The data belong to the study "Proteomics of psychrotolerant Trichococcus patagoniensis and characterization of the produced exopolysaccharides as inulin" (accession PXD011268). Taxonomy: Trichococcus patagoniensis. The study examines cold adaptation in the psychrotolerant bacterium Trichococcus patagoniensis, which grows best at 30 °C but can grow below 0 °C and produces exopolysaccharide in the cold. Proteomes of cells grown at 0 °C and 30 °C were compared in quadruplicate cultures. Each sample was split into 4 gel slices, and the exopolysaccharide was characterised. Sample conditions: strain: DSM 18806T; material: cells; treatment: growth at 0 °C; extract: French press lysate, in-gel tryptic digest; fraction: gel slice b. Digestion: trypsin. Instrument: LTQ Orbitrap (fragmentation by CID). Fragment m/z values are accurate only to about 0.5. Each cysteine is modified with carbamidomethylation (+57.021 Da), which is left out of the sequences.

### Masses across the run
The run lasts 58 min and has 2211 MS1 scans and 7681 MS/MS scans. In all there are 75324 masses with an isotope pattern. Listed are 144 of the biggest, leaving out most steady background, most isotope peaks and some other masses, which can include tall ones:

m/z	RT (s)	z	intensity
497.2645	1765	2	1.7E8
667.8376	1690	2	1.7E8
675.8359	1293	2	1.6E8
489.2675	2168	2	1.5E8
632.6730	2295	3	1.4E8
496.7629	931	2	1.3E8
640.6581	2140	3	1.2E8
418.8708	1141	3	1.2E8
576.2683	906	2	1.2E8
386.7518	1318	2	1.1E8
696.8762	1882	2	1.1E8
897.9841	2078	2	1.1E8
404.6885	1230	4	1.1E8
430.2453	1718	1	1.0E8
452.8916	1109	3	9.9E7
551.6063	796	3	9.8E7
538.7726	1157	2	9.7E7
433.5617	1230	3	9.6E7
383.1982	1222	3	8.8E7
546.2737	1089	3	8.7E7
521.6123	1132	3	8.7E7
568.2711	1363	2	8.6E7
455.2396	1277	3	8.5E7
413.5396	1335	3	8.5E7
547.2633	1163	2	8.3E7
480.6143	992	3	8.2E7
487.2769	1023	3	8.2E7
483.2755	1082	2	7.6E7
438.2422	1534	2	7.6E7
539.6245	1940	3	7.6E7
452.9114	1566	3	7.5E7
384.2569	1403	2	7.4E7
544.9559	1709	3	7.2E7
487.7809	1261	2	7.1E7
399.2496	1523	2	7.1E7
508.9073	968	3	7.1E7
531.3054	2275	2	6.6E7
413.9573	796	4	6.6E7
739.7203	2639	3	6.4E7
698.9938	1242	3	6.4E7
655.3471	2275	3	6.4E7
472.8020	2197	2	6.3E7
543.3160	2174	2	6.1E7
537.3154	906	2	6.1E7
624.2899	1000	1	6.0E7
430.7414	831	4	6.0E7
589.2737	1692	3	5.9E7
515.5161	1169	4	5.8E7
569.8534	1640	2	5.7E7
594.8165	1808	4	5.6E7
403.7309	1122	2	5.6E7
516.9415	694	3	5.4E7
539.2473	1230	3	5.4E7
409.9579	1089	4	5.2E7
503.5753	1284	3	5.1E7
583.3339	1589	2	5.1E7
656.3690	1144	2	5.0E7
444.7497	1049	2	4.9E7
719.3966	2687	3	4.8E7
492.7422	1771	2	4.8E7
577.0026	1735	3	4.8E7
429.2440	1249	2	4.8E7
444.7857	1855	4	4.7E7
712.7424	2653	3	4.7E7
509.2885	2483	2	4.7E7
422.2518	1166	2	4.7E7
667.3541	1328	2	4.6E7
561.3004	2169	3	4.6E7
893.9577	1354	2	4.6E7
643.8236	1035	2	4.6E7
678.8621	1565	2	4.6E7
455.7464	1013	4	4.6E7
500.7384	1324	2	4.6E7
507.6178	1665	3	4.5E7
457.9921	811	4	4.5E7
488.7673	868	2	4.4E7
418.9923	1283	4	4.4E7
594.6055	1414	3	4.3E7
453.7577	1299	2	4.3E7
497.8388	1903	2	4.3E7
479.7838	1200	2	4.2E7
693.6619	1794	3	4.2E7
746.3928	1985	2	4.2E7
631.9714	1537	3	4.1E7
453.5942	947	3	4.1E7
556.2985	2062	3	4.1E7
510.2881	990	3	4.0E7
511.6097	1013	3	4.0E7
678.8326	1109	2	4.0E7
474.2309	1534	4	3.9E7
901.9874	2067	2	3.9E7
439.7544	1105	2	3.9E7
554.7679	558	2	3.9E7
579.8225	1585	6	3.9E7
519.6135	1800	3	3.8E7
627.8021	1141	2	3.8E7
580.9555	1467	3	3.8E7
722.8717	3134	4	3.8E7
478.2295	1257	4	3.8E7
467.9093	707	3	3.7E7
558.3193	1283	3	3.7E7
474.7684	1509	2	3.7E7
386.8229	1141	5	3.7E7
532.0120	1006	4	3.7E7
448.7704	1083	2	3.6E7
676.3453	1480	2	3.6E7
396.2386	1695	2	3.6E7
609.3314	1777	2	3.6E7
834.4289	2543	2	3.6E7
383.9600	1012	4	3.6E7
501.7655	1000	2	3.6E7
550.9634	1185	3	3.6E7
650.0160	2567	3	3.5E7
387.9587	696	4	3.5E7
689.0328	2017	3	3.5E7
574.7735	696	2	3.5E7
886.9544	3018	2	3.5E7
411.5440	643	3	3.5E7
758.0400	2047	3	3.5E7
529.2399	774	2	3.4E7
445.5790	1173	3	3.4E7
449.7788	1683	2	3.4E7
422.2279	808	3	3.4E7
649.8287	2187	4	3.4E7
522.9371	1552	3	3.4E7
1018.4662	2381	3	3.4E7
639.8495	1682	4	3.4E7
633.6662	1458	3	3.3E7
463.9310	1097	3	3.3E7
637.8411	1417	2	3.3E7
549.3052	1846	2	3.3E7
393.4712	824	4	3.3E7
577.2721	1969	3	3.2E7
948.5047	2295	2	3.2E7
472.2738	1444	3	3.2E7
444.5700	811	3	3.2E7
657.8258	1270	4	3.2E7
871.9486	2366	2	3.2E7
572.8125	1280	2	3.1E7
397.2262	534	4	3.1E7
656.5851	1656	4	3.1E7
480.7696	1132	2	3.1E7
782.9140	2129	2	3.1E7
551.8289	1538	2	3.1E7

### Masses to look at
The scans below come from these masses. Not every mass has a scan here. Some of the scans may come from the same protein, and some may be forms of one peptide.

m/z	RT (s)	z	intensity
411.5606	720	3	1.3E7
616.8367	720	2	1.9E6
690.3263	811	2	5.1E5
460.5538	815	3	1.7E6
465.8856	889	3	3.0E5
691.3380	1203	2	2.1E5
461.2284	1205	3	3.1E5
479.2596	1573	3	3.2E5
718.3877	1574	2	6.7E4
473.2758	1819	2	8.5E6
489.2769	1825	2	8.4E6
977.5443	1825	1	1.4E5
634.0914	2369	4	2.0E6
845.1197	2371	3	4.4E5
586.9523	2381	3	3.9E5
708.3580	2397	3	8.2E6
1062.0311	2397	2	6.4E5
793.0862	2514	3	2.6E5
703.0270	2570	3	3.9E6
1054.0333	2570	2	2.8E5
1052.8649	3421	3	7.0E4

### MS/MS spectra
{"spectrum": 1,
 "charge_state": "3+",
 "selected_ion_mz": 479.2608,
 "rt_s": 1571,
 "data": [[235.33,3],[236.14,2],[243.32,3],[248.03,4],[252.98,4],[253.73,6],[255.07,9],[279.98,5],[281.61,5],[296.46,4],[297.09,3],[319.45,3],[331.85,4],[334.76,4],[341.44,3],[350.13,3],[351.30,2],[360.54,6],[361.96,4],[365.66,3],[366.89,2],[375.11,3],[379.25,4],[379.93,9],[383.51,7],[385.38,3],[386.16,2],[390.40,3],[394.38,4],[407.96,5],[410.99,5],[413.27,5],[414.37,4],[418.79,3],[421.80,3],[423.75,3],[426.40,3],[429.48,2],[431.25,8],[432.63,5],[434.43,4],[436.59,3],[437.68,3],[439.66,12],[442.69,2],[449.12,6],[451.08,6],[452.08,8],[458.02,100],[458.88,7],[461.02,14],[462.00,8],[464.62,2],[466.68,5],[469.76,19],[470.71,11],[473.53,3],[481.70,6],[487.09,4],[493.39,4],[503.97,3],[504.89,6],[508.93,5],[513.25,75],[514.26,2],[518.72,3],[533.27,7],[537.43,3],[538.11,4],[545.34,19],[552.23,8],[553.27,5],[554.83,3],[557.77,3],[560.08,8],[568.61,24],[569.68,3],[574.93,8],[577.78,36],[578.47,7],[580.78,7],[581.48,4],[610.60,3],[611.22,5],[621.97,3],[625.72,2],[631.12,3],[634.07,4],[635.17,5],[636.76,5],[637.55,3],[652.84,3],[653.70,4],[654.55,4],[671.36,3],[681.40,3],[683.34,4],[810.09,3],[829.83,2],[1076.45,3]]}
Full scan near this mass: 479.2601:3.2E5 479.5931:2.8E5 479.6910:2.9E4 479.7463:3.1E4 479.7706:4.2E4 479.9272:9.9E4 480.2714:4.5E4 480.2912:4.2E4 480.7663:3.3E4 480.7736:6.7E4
Matches:
  (-17.03)-QGIEFLKKM(+15.99)NTK, probability 0.99
Protein: 1,4-alpha-glucan branching enzyme GlgB (glgB, A0A2T5IN37)
Assigned peaks: 255.07 -> y4 2+ | 379.93 -> y9-H2O 3+ or y9-NH3 3+ | 439.66 -> y7 2+ | 513.25 -> y8 2+ | 577.78 -> y9 2+ | 671.36 -> b6

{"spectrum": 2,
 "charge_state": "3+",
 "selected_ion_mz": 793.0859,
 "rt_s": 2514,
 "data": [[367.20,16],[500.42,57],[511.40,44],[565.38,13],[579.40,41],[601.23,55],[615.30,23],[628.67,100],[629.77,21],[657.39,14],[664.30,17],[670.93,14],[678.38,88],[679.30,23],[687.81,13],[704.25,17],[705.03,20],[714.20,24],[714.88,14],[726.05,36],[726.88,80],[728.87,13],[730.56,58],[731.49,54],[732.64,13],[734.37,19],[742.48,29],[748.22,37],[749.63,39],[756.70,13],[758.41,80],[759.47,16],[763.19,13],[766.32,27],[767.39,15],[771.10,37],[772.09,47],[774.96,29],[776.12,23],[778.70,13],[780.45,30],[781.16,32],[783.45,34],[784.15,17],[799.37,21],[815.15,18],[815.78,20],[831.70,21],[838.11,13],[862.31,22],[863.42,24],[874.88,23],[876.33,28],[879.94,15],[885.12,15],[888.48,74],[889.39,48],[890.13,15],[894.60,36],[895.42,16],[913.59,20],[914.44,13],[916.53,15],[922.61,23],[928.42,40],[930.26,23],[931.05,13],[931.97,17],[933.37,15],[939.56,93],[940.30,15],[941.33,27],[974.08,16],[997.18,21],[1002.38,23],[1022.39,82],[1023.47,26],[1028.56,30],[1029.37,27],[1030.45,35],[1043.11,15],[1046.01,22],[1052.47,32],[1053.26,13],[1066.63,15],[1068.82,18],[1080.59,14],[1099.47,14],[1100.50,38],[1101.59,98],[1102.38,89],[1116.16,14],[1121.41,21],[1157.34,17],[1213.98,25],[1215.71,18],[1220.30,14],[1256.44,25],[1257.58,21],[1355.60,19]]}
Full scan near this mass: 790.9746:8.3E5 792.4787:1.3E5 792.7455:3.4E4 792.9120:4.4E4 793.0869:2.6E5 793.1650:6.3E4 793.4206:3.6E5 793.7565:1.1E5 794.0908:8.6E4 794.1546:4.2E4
Matches:
  TGEKPRDFLIVVCNFTPVER, probability 0.99
Protein: 1,4-alpha-glucan branching enzyme GlgB (glgB, A0A2T5IN37)
Assigned peaks: 500.42 -> y4 | 579.40 -> b10 2+ | 601.23 -> y5 | 628.67 -> b11 2+ | 678.38 -> b12 2+ | 748.22 -> y6 | 758.41 -> b13 2+ | 766.32 -> b7-H2O | 767.39 -> b7-H2O iso1 | 862.31 -> y7 | 939.56 -> b16 2+ | 1022.39 -> y8 | 1023.47 -> y8 iso1 | 1121.41 -> y9 | 1355.60 -> b12

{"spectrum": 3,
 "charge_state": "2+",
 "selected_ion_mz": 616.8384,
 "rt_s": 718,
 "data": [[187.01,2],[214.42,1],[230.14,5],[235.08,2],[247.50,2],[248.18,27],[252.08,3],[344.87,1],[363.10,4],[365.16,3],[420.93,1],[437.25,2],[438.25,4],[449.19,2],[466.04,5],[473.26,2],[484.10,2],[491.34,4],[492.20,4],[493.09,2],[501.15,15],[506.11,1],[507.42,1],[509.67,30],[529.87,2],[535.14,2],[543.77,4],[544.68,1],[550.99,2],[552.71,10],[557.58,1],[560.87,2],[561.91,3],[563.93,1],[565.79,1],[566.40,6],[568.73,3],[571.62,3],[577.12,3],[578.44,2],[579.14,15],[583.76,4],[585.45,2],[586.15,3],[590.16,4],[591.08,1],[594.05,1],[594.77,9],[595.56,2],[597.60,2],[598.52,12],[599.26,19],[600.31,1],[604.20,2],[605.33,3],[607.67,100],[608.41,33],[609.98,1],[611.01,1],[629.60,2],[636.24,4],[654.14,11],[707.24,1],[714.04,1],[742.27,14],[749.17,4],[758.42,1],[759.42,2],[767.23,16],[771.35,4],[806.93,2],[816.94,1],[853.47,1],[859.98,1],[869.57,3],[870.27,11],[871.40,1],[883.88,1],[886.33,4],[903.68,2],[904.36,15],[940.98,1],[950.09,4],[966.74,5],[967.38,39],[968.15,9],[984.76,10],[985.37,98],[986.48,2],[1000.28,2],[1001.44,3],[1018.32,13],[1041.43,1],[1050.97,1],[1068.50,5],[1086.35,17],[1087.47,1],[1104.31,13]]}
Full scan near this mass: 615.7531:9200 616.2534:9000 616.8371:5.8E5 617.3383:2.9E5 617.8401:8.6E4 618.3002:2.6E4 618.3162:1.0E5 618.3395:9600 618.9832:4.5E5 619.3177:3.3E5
Matches:
  TLNHLYKDTK, probability 0.99
Protein: 1,4-alpha-glucan branching enzyme GlgB (glgB, A0A2T5IN37)
Assigned peaks: 363.10 -> y3 | 466.04 -> b4 | 509.67 -> y8 2+ | 579.14 -> b5 | 607.67 -> p-H2O 2+ | 636.24 -> y5-H2O | 654.14 -> y5 | 742.27 -> b6 | 749.17 -> y6-H2O | 767.23 -> y6 | 870.27 -> b7 | 871.40 -> b7 iso1 | 886.33 -> y7-H2O | 904.36 -> y7 | 967.38 -> b8-H2O | 985.37 -> b8 | 986.48 -> b8 iso1 | 1000.28 -> y8-H2O | 1018.32 -> y8 | 1068.50 -> b9-H2O | 1086.35 -> b9 | 1087.47 -> b9 iso1

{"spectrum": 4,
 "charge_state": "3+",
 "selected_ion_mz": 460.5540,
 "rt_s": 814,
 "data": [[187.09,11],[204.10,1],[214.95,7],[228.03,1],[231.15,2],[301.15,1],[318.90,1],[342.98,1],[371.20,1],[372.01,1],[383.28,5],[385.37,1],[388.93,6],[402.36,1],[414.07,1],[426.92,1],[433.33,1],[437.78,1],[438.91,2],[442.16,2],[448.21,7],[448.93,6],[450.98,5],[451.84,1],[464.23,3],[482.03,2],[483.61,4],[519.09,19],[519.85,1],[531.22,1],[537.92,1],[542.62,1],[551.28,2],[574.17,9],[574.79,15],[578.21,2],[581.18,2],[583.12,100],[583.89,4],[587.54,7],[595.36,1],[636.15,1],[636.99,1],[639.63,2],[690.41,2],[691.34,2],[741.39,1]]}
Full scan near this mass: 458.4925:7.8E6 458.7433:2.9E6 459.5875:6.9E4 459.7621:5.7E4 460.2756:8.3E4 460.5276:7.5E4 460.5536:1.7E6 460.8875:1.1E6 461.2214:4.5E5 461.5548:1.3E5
Matches:
  TLQAYM(+15.99)M(+15.99)AHPGK, probability 0.99
Protein: 1,4-alpha-glucan branching enzyme GlgB (glgB, A0A2T5IN37)
Assigned peaks: 187.09 -> a2 or y2-NH3 | 214.95 -> b2 | 483.61 -> y8 2+ | 519.09 -> y9 2+ | 583.12 -> y10 2+

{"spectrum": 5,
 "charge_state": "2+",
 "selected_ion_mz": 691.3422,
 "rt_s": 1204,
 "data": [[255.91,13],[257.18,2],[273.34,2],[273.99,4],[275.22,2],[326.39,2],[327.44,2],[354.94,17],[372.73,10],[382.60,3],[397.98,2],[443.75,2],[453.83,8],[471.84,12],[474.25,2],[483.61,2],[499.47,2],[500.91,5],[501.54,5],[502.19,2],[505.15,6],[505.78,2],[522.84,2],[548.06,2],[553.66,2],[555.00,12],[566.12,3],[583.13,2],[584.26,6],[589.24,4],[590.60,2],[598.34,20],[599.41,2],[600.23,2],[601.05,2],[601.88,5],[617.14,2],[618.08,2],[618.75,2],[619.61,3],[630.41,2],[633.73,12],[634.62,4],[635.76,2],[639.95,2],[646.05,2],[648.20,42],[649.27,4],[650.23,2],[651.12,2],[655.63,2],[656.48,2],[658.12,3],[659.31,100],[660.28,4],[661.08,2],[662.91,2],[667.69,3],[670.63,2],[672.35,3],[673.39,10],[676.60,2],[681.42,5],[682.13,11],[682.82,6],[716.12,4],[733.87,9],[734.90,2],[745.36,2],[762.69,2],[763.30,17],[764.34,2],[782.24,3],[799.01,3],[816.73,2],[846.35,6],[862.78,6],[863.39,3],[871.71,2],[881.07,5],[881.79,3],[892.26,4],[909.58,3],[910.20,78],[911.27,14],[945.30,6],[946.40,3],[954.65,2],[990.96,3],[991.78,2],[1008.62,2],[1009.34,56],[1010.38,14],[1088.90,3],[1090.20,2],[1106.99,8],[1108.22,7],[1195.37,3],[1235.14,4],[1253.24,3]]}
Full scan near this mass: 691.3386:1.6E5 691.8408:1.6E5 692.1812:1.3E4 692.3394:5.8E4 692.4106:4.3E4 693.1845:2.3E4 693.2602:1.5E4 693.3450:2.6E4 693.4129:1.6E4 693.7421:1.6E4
Matches:
  DASVVFDM(+15.99)PEKK, probability 0.99
Protein: 1,4-alpha-glucan branching enzyme GlgB (glgB, A0A2T5IN37)
Assigned peaks: 255.91 -> b3-H2O | 354.94 -> b4-H2O | 372.73 -> b4 | 453.83 -> b5-H2O | 471.84 -> b5 | 500.91 -> y4 | 555.00 -> y9 2+ | 598.34 -> y10 2+ | 601.05 -> b6-H2O | 633.73 -> y11 2+ | 648.20 -> y5 | 649.27 -> y5 iso1 | 682.13 -> p-H2O 2+ | 716.12 -> b7-H2O | 733.87 -> b7 | 734.90 -> b7 iso1 | 763.30 -> y6 | 764.34 -> y6 iso1 | 881.07 -> b8 | 892.26 -> y7-H2O | 910.20 -> y7 | 911.27 -> y7 iso1 | 1009.34 -> y8 | 1010.38 -> y8 iso1 | 1195.37 -> y10 | 1235.14 -> b11

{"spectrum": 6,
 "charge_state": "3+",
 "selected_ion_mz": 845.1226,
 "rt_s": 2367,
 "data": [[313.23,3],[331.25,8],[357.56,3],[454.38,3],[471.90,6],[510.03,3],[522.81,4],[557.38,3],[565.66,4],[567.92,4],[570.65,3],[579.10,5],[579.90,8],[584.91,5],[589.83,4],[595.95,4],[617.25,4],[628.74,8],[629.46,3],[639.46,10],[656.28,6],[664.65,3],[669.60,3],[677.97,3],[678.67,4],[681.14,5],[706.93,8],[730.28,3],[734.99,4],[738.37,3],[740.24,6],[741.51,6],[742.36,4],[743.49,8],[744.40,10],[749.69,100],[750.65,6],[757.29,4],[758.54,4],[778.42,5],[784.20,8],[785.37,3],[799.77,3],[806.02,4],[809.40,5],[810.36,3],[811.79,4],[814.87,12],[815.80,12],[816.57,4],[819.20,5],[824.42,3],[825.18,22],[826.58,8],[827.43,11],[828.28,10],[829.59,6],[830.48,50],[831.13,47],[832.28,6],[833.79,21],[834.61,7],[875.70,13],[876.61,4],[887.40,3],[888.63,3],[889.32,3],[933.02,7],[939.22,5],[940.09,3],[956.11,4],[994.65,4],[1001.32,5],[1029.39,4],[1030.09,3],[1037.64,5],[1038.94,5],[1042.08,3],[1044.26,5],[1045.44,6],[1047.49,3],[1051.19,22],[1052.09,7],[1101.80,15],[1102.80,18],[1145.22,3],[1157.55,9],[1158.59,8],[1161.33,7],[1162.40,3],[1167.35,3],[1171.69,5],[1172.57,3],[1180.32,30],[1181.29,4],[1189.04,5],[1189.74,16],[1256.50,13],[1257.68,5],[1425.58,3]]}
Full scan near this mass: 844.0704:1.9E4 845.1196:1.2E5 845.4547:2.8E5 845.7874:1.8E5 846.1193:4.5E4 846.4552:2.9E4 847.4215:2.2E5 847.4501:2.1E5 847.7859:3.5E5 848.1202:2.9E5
Relative to scan 2, the neutral mass is about 156.11 Da heavier. Recurring here: that scan's b11 2+. Shifted by that mass: that scan's y4 to 656.28 (y5 here), y5 to 757.29 (y6 here).
Matches:
  TGEKPRDFLIVVCNFTPVERR, probability 0.99
Protein: 1,4-alpha-glucan branching enzyme GlgB (glgB, A0A2T5IN37)
Assigned peaks: 331.25 -> y2 | 628.74 -> b11 2+ | 639.46 -> y10 2+ | 656.28 -> y5 | 706.93 -> y17 3+ | 757.29 -> y6 | 784.20 -> b7 | 785.37 -> b7 iso1 | 875.70 -> y14 2+ | 933.02 -> y15 2+ | 1101.80 -> b19 2+ | 1157.55 -> b10 | 1158.59 -> b10 iso1 | 1180.32 -> b20 2+ | 1256.50 -> b11 | 1257.68 -> b11 iso1

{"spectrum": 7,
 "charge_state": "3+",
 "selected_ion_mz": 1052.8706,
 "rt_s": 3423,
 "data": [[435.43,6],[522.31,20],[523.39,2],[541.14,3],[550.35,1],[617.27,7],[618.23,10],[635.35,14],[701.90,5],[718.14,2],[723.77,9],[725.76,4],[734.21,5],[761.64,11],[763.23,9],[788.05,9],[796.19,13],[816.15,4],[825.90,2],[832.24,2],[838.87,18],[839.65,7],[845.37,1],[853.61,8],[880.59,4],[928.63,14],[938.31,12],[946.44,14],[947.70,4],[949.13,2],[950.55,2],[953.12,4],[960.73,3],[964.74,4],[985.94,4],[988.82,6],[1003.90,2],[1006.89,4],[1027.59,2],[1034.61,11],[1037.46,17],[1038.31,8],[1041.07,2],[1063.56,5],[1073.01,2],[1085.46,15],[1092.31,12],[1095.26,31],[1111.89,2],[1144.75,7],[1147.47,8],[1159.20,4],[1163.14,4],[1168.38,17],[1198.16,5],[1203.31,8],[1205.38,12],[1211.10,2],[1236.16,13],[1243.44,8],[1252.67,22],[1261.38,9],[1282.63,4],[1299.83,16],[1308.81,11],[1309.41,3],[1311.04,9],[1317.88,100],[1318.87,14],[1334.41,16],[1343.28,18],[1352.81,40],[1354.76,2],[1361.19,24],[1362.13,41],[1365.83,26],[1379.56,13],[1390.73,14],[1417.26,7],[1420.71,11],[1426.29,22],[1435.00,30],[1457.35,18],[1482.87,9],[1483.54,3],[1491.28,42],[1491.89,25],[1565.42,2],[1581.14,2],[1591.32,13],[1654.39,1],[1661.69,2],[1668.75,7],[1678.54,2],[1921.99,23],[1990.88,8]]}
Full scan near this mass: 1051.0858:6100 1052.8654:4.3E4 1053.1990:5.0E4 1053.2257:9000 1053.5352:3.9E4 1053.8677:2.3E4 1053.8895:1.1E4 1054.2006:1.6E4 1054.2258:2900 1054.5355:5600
Matches:
  ALHEVDDANTGLEILDADNSLESVLSFIR, probability 0.99
Protein: 1,4-alpha-glucan branching enzyme GlgB (glgB, A0A2T5IN37)
Assigned peaks: 435.43 -> y3 | 522.31 -> y4 | 523.39 -> y4 iso1 | 550.35 -> b5 | 617.27 -> y5-H2O | 635.35 -> y5 | 880.59 -> b17-H2O 2+ | 950.55 -> y8 | 1003.90 -> b19 2+ | 1063.56 -> y9 | 1095.26 -> b21-H2O 2+ | 1144.75 -> y21-H2O 2+ | 1168.38 -> b22 2+ | 1203.31 -> b23-H2O 2+ | 1252.67 -> b24-H2O 2+ | 1317.88 -> b25 2+ | 1352.81 -> b26-H2O 2+ | 1362.13 -> b26 2+ | 1365.83 -> b13 | 1379.56 -> y12 | 1426.29 -> b27-H2O 2+ | 1435.00 -> b27 2+ | 1482.87 -> b28-H2O 2+ | 1491.28 -> b28 2+

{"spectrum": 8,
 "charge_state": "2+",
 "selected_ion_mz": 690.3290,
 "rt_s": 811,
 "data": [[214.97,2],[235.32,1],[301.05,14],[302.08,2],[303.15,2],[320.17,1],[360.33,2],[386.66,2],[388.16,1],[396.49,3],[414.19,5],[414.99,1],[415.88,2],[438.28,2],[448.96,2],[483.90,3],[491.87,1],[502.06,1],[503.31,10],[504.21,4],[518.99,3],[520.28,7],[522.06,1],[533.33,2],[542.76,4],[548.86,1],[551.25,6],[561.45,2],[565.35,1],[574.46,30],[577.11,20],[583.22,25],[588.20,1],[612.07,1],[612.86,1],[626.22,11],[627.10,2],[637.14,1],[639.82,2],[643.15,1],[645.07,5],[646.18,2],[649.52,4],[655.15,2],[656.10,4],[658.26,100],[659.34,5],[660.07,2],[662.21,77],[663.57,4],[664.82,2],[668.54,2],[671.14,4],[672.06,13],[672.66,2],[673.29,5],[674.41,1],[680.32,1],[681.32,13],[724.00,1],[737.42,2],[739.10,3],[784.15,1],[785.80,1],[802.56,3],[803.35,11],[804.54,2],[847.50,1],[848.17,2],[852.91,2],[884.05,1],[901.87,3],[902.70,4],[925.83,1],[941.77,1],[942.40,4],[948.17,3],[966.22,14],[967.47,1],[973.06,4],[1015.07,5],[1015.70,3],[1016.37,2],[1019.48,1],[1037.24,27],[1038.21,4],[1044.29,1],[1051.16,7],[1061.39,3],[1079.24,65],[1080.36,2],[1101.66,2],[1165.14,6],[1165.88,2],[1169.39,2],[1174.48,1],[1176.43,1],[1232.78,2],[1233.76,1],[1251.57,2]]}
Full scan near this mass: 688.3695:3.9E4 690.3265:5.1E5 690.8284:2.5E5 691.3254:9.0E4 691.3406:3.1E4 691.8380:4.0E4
Matches:
  TLQAYM(+15.99)M(+15.99)AHPGK, probability 0.99
Protein: 1,4-alpha-glucan branching enzyme GlgB (glgB, A0A2T5IN37)
Assigned peaks: 301.05 -> y3 | 414.19 -> b4 | 577.11 -> b5 | 583.22 -> y10 2+ | 656.10 -> y6 | 681.32 -> p-H2O 2+ | 803.35 -> y7 | 804.54 -> y7 iso1 | 942.40 -> b8 | 966.22 -> y8 | 1037.24 -> y9 | 1038.21 -> y9 iso1 | 1061.39 -> b9-H2O | 1079.24 -> b9 | 1080.36 -> b9 iso1

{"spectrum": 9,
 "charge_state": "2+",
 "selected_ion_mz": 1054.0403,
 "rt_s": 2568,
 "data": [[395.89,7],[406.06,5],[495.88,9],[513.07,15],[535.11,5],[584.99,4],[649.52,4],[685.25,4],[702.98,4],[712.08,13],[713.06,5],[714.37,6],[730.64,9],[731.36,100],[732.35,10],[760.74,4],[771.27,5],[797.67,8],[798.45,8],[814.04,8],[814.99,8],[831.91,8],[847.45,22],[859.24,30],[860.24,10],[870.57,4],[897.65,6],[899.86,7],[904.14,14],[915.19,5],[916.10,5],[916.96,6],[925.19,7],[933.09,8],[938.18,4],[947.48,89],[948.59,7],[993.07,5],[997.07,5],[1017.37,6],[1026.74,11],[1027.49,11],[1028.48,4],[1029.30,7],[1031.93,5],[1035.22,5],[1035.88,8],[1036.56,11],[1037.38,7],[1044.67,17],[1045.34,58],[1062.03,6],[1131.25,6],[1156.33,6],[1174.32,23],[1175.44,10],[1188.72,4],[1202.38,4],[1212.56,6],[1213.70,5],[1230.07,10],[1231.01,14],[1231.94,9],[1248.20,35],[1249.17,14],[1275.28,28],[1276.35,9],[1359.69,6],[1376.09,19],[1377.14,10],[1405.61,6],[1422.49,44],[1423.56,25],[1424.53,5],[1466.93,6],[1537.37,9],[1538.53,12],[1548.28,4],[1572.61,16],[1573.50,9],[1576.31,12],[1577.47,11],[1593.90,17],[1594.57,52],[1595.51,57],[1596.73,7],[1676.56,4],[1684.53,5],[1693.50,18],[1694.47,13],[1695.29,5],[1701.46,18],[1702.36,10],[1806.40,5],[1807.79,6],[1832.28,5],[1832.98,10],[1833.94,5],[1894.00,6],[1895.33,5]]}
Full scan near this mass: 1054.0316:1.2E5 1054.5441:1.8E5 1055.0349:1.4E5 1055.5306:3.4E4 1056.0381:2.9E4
Matches:
  NVSLVGDFTEWKPVEMQK, probability 0.99
Protein: 1,4-alpha-glucan branching enzyme GlgB (glgB, A0A2T5IN37)
Assigned peaks: 406.06 -> y3 | 513.07 -> b5 | 535.11 -> y4 | 685.25 -> b7 | 731.36 -> y6 | 732.35 -> y6 iso1 | 797.67 -> y13 2+ | 847.45 -> y14 2+ | 859.24 -> y7 | 860.24 -> y7 iso1 | 915.19 -> b9-H2O | 947.48 -> y16 2+ | 1044.67 -> p-H2O 2+ | 1156.33 -> y9-H2O | 1174.32 -> y9 | 1175.44 -> y9 iso1 | 1248.20 -> b11 | 1249.17 -> b11 iso1 | 1275.28 -> y10 | 1276.35 -> y10 iso1 | 1422.49 -> y11 | 1423.56 -> y11 iso1 | 1572.61 -> b14 | 1573.50 -> b14 iso1 | 1594.57 -> y13 | 1595.51 -> y13 iso1 | 1676.56 -> y14-NH3 | 1684.53 -> b15-NH3 | 1693.50 -> y14 | 1694.47 -> y14 iso1

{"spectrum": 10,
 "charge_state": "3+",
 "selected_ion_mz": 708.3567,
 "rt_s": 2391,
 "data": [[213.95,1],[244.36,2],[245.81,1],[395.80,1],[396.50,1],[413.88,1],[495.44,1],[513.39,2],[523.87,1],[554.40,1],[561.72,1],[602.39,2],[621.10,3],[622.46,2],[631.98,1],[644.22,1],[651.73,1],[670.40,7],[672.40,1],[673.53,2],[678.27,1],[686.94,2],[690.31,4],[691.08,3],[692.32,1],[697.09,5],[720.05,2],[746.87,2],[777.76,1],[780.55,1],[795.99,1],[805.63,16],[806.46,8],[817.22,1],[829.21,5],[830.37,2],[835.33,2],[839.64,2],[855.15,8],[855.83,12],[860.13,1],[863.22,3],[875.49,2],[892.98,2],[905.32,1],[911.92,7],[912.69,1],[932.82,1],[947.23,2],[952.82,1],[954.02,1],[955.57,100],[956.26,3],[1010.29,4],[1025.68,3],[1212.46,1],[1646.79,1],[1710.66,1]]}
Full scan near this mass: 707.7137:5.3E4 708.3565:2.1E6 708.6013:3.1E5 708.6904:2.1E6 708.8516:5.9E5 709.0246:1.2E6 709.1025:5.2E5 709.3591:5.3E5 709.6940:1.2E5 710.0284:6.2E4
Compared with scan 9, this peptide measures about 15.98 Da heavier. Shifted by that mass, divided by the ion's charge: scan 9's y13 2+ to 805.63, y14 2+ to 855.83, y16 2+ to 955.57.
Matches:
  NVSLVGDFTEWKPVEM(+15.99)QK, probability 0.90
Protein: 1,4-alpha-glucan branching enzyme GlgB (glgB, A0A2T5IN37)
Assigned peaks: 670.40 -> y17 3+ | 720.05 -> y11 2+ | 805.63 -> y13 2+ | 855.83 -> y14 2+ | 911.92 -> y15 2+ | 955.57 -> y16 2+

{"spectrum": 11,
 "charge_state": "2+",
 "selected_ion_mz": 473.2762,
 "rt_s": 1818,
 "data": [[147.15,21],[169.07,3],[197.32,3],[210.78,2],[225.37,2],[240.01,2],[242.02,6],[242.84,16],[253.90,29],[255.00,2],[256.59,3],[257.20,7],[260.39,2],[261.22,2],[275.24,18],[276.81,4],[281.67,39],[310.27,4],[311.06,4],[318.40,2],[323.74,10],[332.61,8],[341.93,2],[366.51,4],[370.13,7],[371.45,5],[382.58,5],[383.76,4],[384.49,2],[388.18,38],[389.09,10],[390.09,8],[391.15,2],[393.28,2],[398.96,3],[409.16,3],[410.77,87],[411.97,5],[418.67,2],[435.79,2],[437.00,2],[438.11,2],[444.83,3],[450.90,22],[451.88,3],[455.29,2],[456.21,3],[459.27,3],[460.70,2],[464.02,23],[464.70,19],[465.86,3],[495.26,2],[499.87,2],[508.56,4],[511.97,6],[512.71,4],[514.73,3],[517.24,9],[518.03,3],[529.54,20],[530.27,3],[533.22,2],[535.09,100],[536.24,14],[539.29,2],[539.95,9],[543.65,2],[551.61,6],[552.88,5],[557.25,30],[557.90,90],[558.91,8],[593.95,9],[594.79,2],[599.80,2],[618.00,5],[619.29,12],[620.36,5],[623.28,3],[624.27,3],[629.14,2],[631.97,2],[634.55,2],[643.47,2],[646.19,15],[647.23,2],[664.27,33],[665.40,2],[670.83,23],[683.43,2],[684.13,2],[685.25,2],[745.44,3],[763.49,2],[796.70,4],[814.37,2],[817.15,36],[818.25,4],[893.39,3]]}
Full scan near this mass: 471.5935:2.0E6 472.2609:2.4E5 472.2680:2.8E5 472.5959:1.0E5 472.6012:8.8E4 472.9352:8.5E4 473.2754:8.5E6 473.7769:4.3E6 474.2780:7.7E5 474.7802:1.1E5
Matches:
  (-17.03)-QGIEFLKK, probability 0.99
Protein: 1,4-alpha-glucan branching enzyme GlgB (glgB, A0A2T5IN37)
Assigned peaks: 147.15 -> y1 | 253.90 -> a3 | 275.24 -> y2 | 281.67 -> b3 | 323.74 -> y5-H2O 2+ | 332.61 -> y5 2+ | 370.13 -> y3-H2O | 388.18 -> y3 | 389.09 -> y3 iso1 | 410.77 -> b4 | 464.02 -> p-H2O 2+ | 535.09 -> y4 | 536.24 -> y4 iso1 | 539.95 -> b5-H2O | 557.90 -> b5 | 558.91 -> b5 iso1 | 646.19 -> y5-H2O | 664.27 -> y5 | 665.40 -> y5 iso1

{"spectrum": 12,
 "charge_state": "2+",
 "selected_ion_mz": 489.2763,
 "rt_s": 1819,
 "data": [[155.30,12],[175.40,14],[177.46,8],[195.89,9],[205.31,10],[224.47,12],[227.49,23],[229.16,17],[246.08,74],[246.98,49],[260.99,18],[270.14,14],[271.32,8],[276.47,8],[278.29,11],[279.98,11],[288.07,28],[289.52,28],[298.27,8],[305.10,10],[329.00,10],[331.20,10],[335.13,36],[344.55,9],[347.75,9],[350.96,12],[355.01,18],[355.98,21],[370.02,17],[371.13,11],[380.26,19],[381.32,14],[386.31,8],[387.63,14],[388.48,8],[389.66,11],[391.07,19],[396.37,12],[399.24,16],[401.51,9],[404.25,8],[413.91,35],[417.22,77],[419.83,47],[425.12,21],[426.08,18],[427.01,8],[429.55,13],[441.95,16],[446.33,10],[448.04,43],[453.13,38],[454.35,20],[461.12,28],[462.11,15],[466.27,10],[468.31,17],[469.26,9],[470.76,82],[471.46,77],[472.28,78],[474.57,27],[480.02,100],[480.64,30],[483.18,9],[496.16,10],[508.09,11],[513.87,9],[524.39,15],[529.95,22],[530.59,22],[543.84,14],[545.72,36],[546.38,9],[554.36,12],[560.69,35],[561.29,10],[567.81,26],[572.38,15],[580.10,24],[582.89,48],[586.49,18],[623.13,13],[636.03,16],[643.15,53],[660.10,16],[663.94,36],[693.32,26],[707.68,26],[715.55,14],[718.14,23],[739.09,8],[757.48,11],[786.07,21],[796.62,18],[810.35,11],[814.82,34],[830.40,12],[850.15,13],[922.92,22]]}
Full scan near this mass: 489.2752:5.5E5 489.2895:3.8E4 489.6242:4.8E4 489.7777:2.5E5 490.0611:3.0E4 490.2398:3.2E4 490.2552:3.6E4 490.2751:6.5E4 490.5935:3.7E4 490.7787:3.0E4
Matches:
  YGNLIELR, probability 0.99
Protein: 1,4-alpha-glucan branching enzyme GlgB (glgB, A0A2T5IN37)
Assigned peaks: 270.14 -> y2-H2O | 288.07 -> y2 | 335.13 -> b3 | 417.22 -> y3 | 448.04 -> b4 | 480.02 -> p-H2O 2+ | 561.29 -> b5 | 643.15 -> y5 | 757.48 -> y6

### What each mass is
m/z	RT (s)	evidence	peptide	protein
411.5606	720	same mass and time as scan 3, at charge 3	TLNHLYKDTK	glgB
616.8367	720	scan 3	TLNHLYKDTK	glgB
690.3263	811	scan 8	TLQAYM(+15.99)M(+15.99)AHPGK	glgB
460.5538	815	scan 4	TLQAYM(+15.99)M(+15.99)AHPGK	glgB
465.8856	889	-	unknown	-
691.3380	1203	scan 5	DASVVFDM(+15.99)PEKK	glgB
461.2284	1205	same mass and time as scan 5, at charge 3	DASVVFDM(+15.99)PEKK	glgB
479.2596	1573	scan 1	(-17.03)-QGIEFLKKM(+15.99)NTK	glgB
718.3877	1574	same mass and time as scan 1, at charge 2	(-17.03)-QGIEFLKKM(+15.99)NTK	glgB
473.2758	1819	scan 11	(-17.03)-QGIEFLKK	glgB
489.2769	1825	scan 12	YGNLIELR	glgB
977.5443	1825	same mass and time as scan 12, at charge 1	YGNLIELR	glgB
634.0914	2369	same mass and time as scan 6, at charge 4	TGEKPRDFLIVVCNFTPVERR	glgB
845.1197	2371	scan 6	TGEKPRDFLIVVCNFTPVERR	glgB
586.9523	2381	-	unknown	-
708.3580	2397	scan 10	NVSLVGDFTEWKPVEM(+15.99)QK	glgB
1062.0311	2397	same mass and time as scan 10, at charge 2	NVSLVGDFTEWKPVEM(+15.99)QK	glgB
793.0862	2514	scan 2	TGEKPRDFLIVVCNFTPVER	glgB
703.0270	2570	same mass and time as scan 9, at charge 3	NVSLVGDFTEWKPVEMQK	glgB
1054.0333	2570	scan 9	NVSLVGDFTEWKPVEMQK	glgB
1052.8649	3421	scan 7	ALHEVDDANTGLEILDADNSLESVLSFIR	glgB

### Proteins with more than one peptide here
- Scans 1, 2, 3, 4, 5, 6, 7, 8, 9, 10, 11 and 12: 10 peptides of 1,4-alpha-glucan branching enzyme GlgB (glgB, A0A2T5IN37). These scans cover residues 54-71, 119-130, 218-225, 338-349, 456-467 and 507-566 of its 636 residues.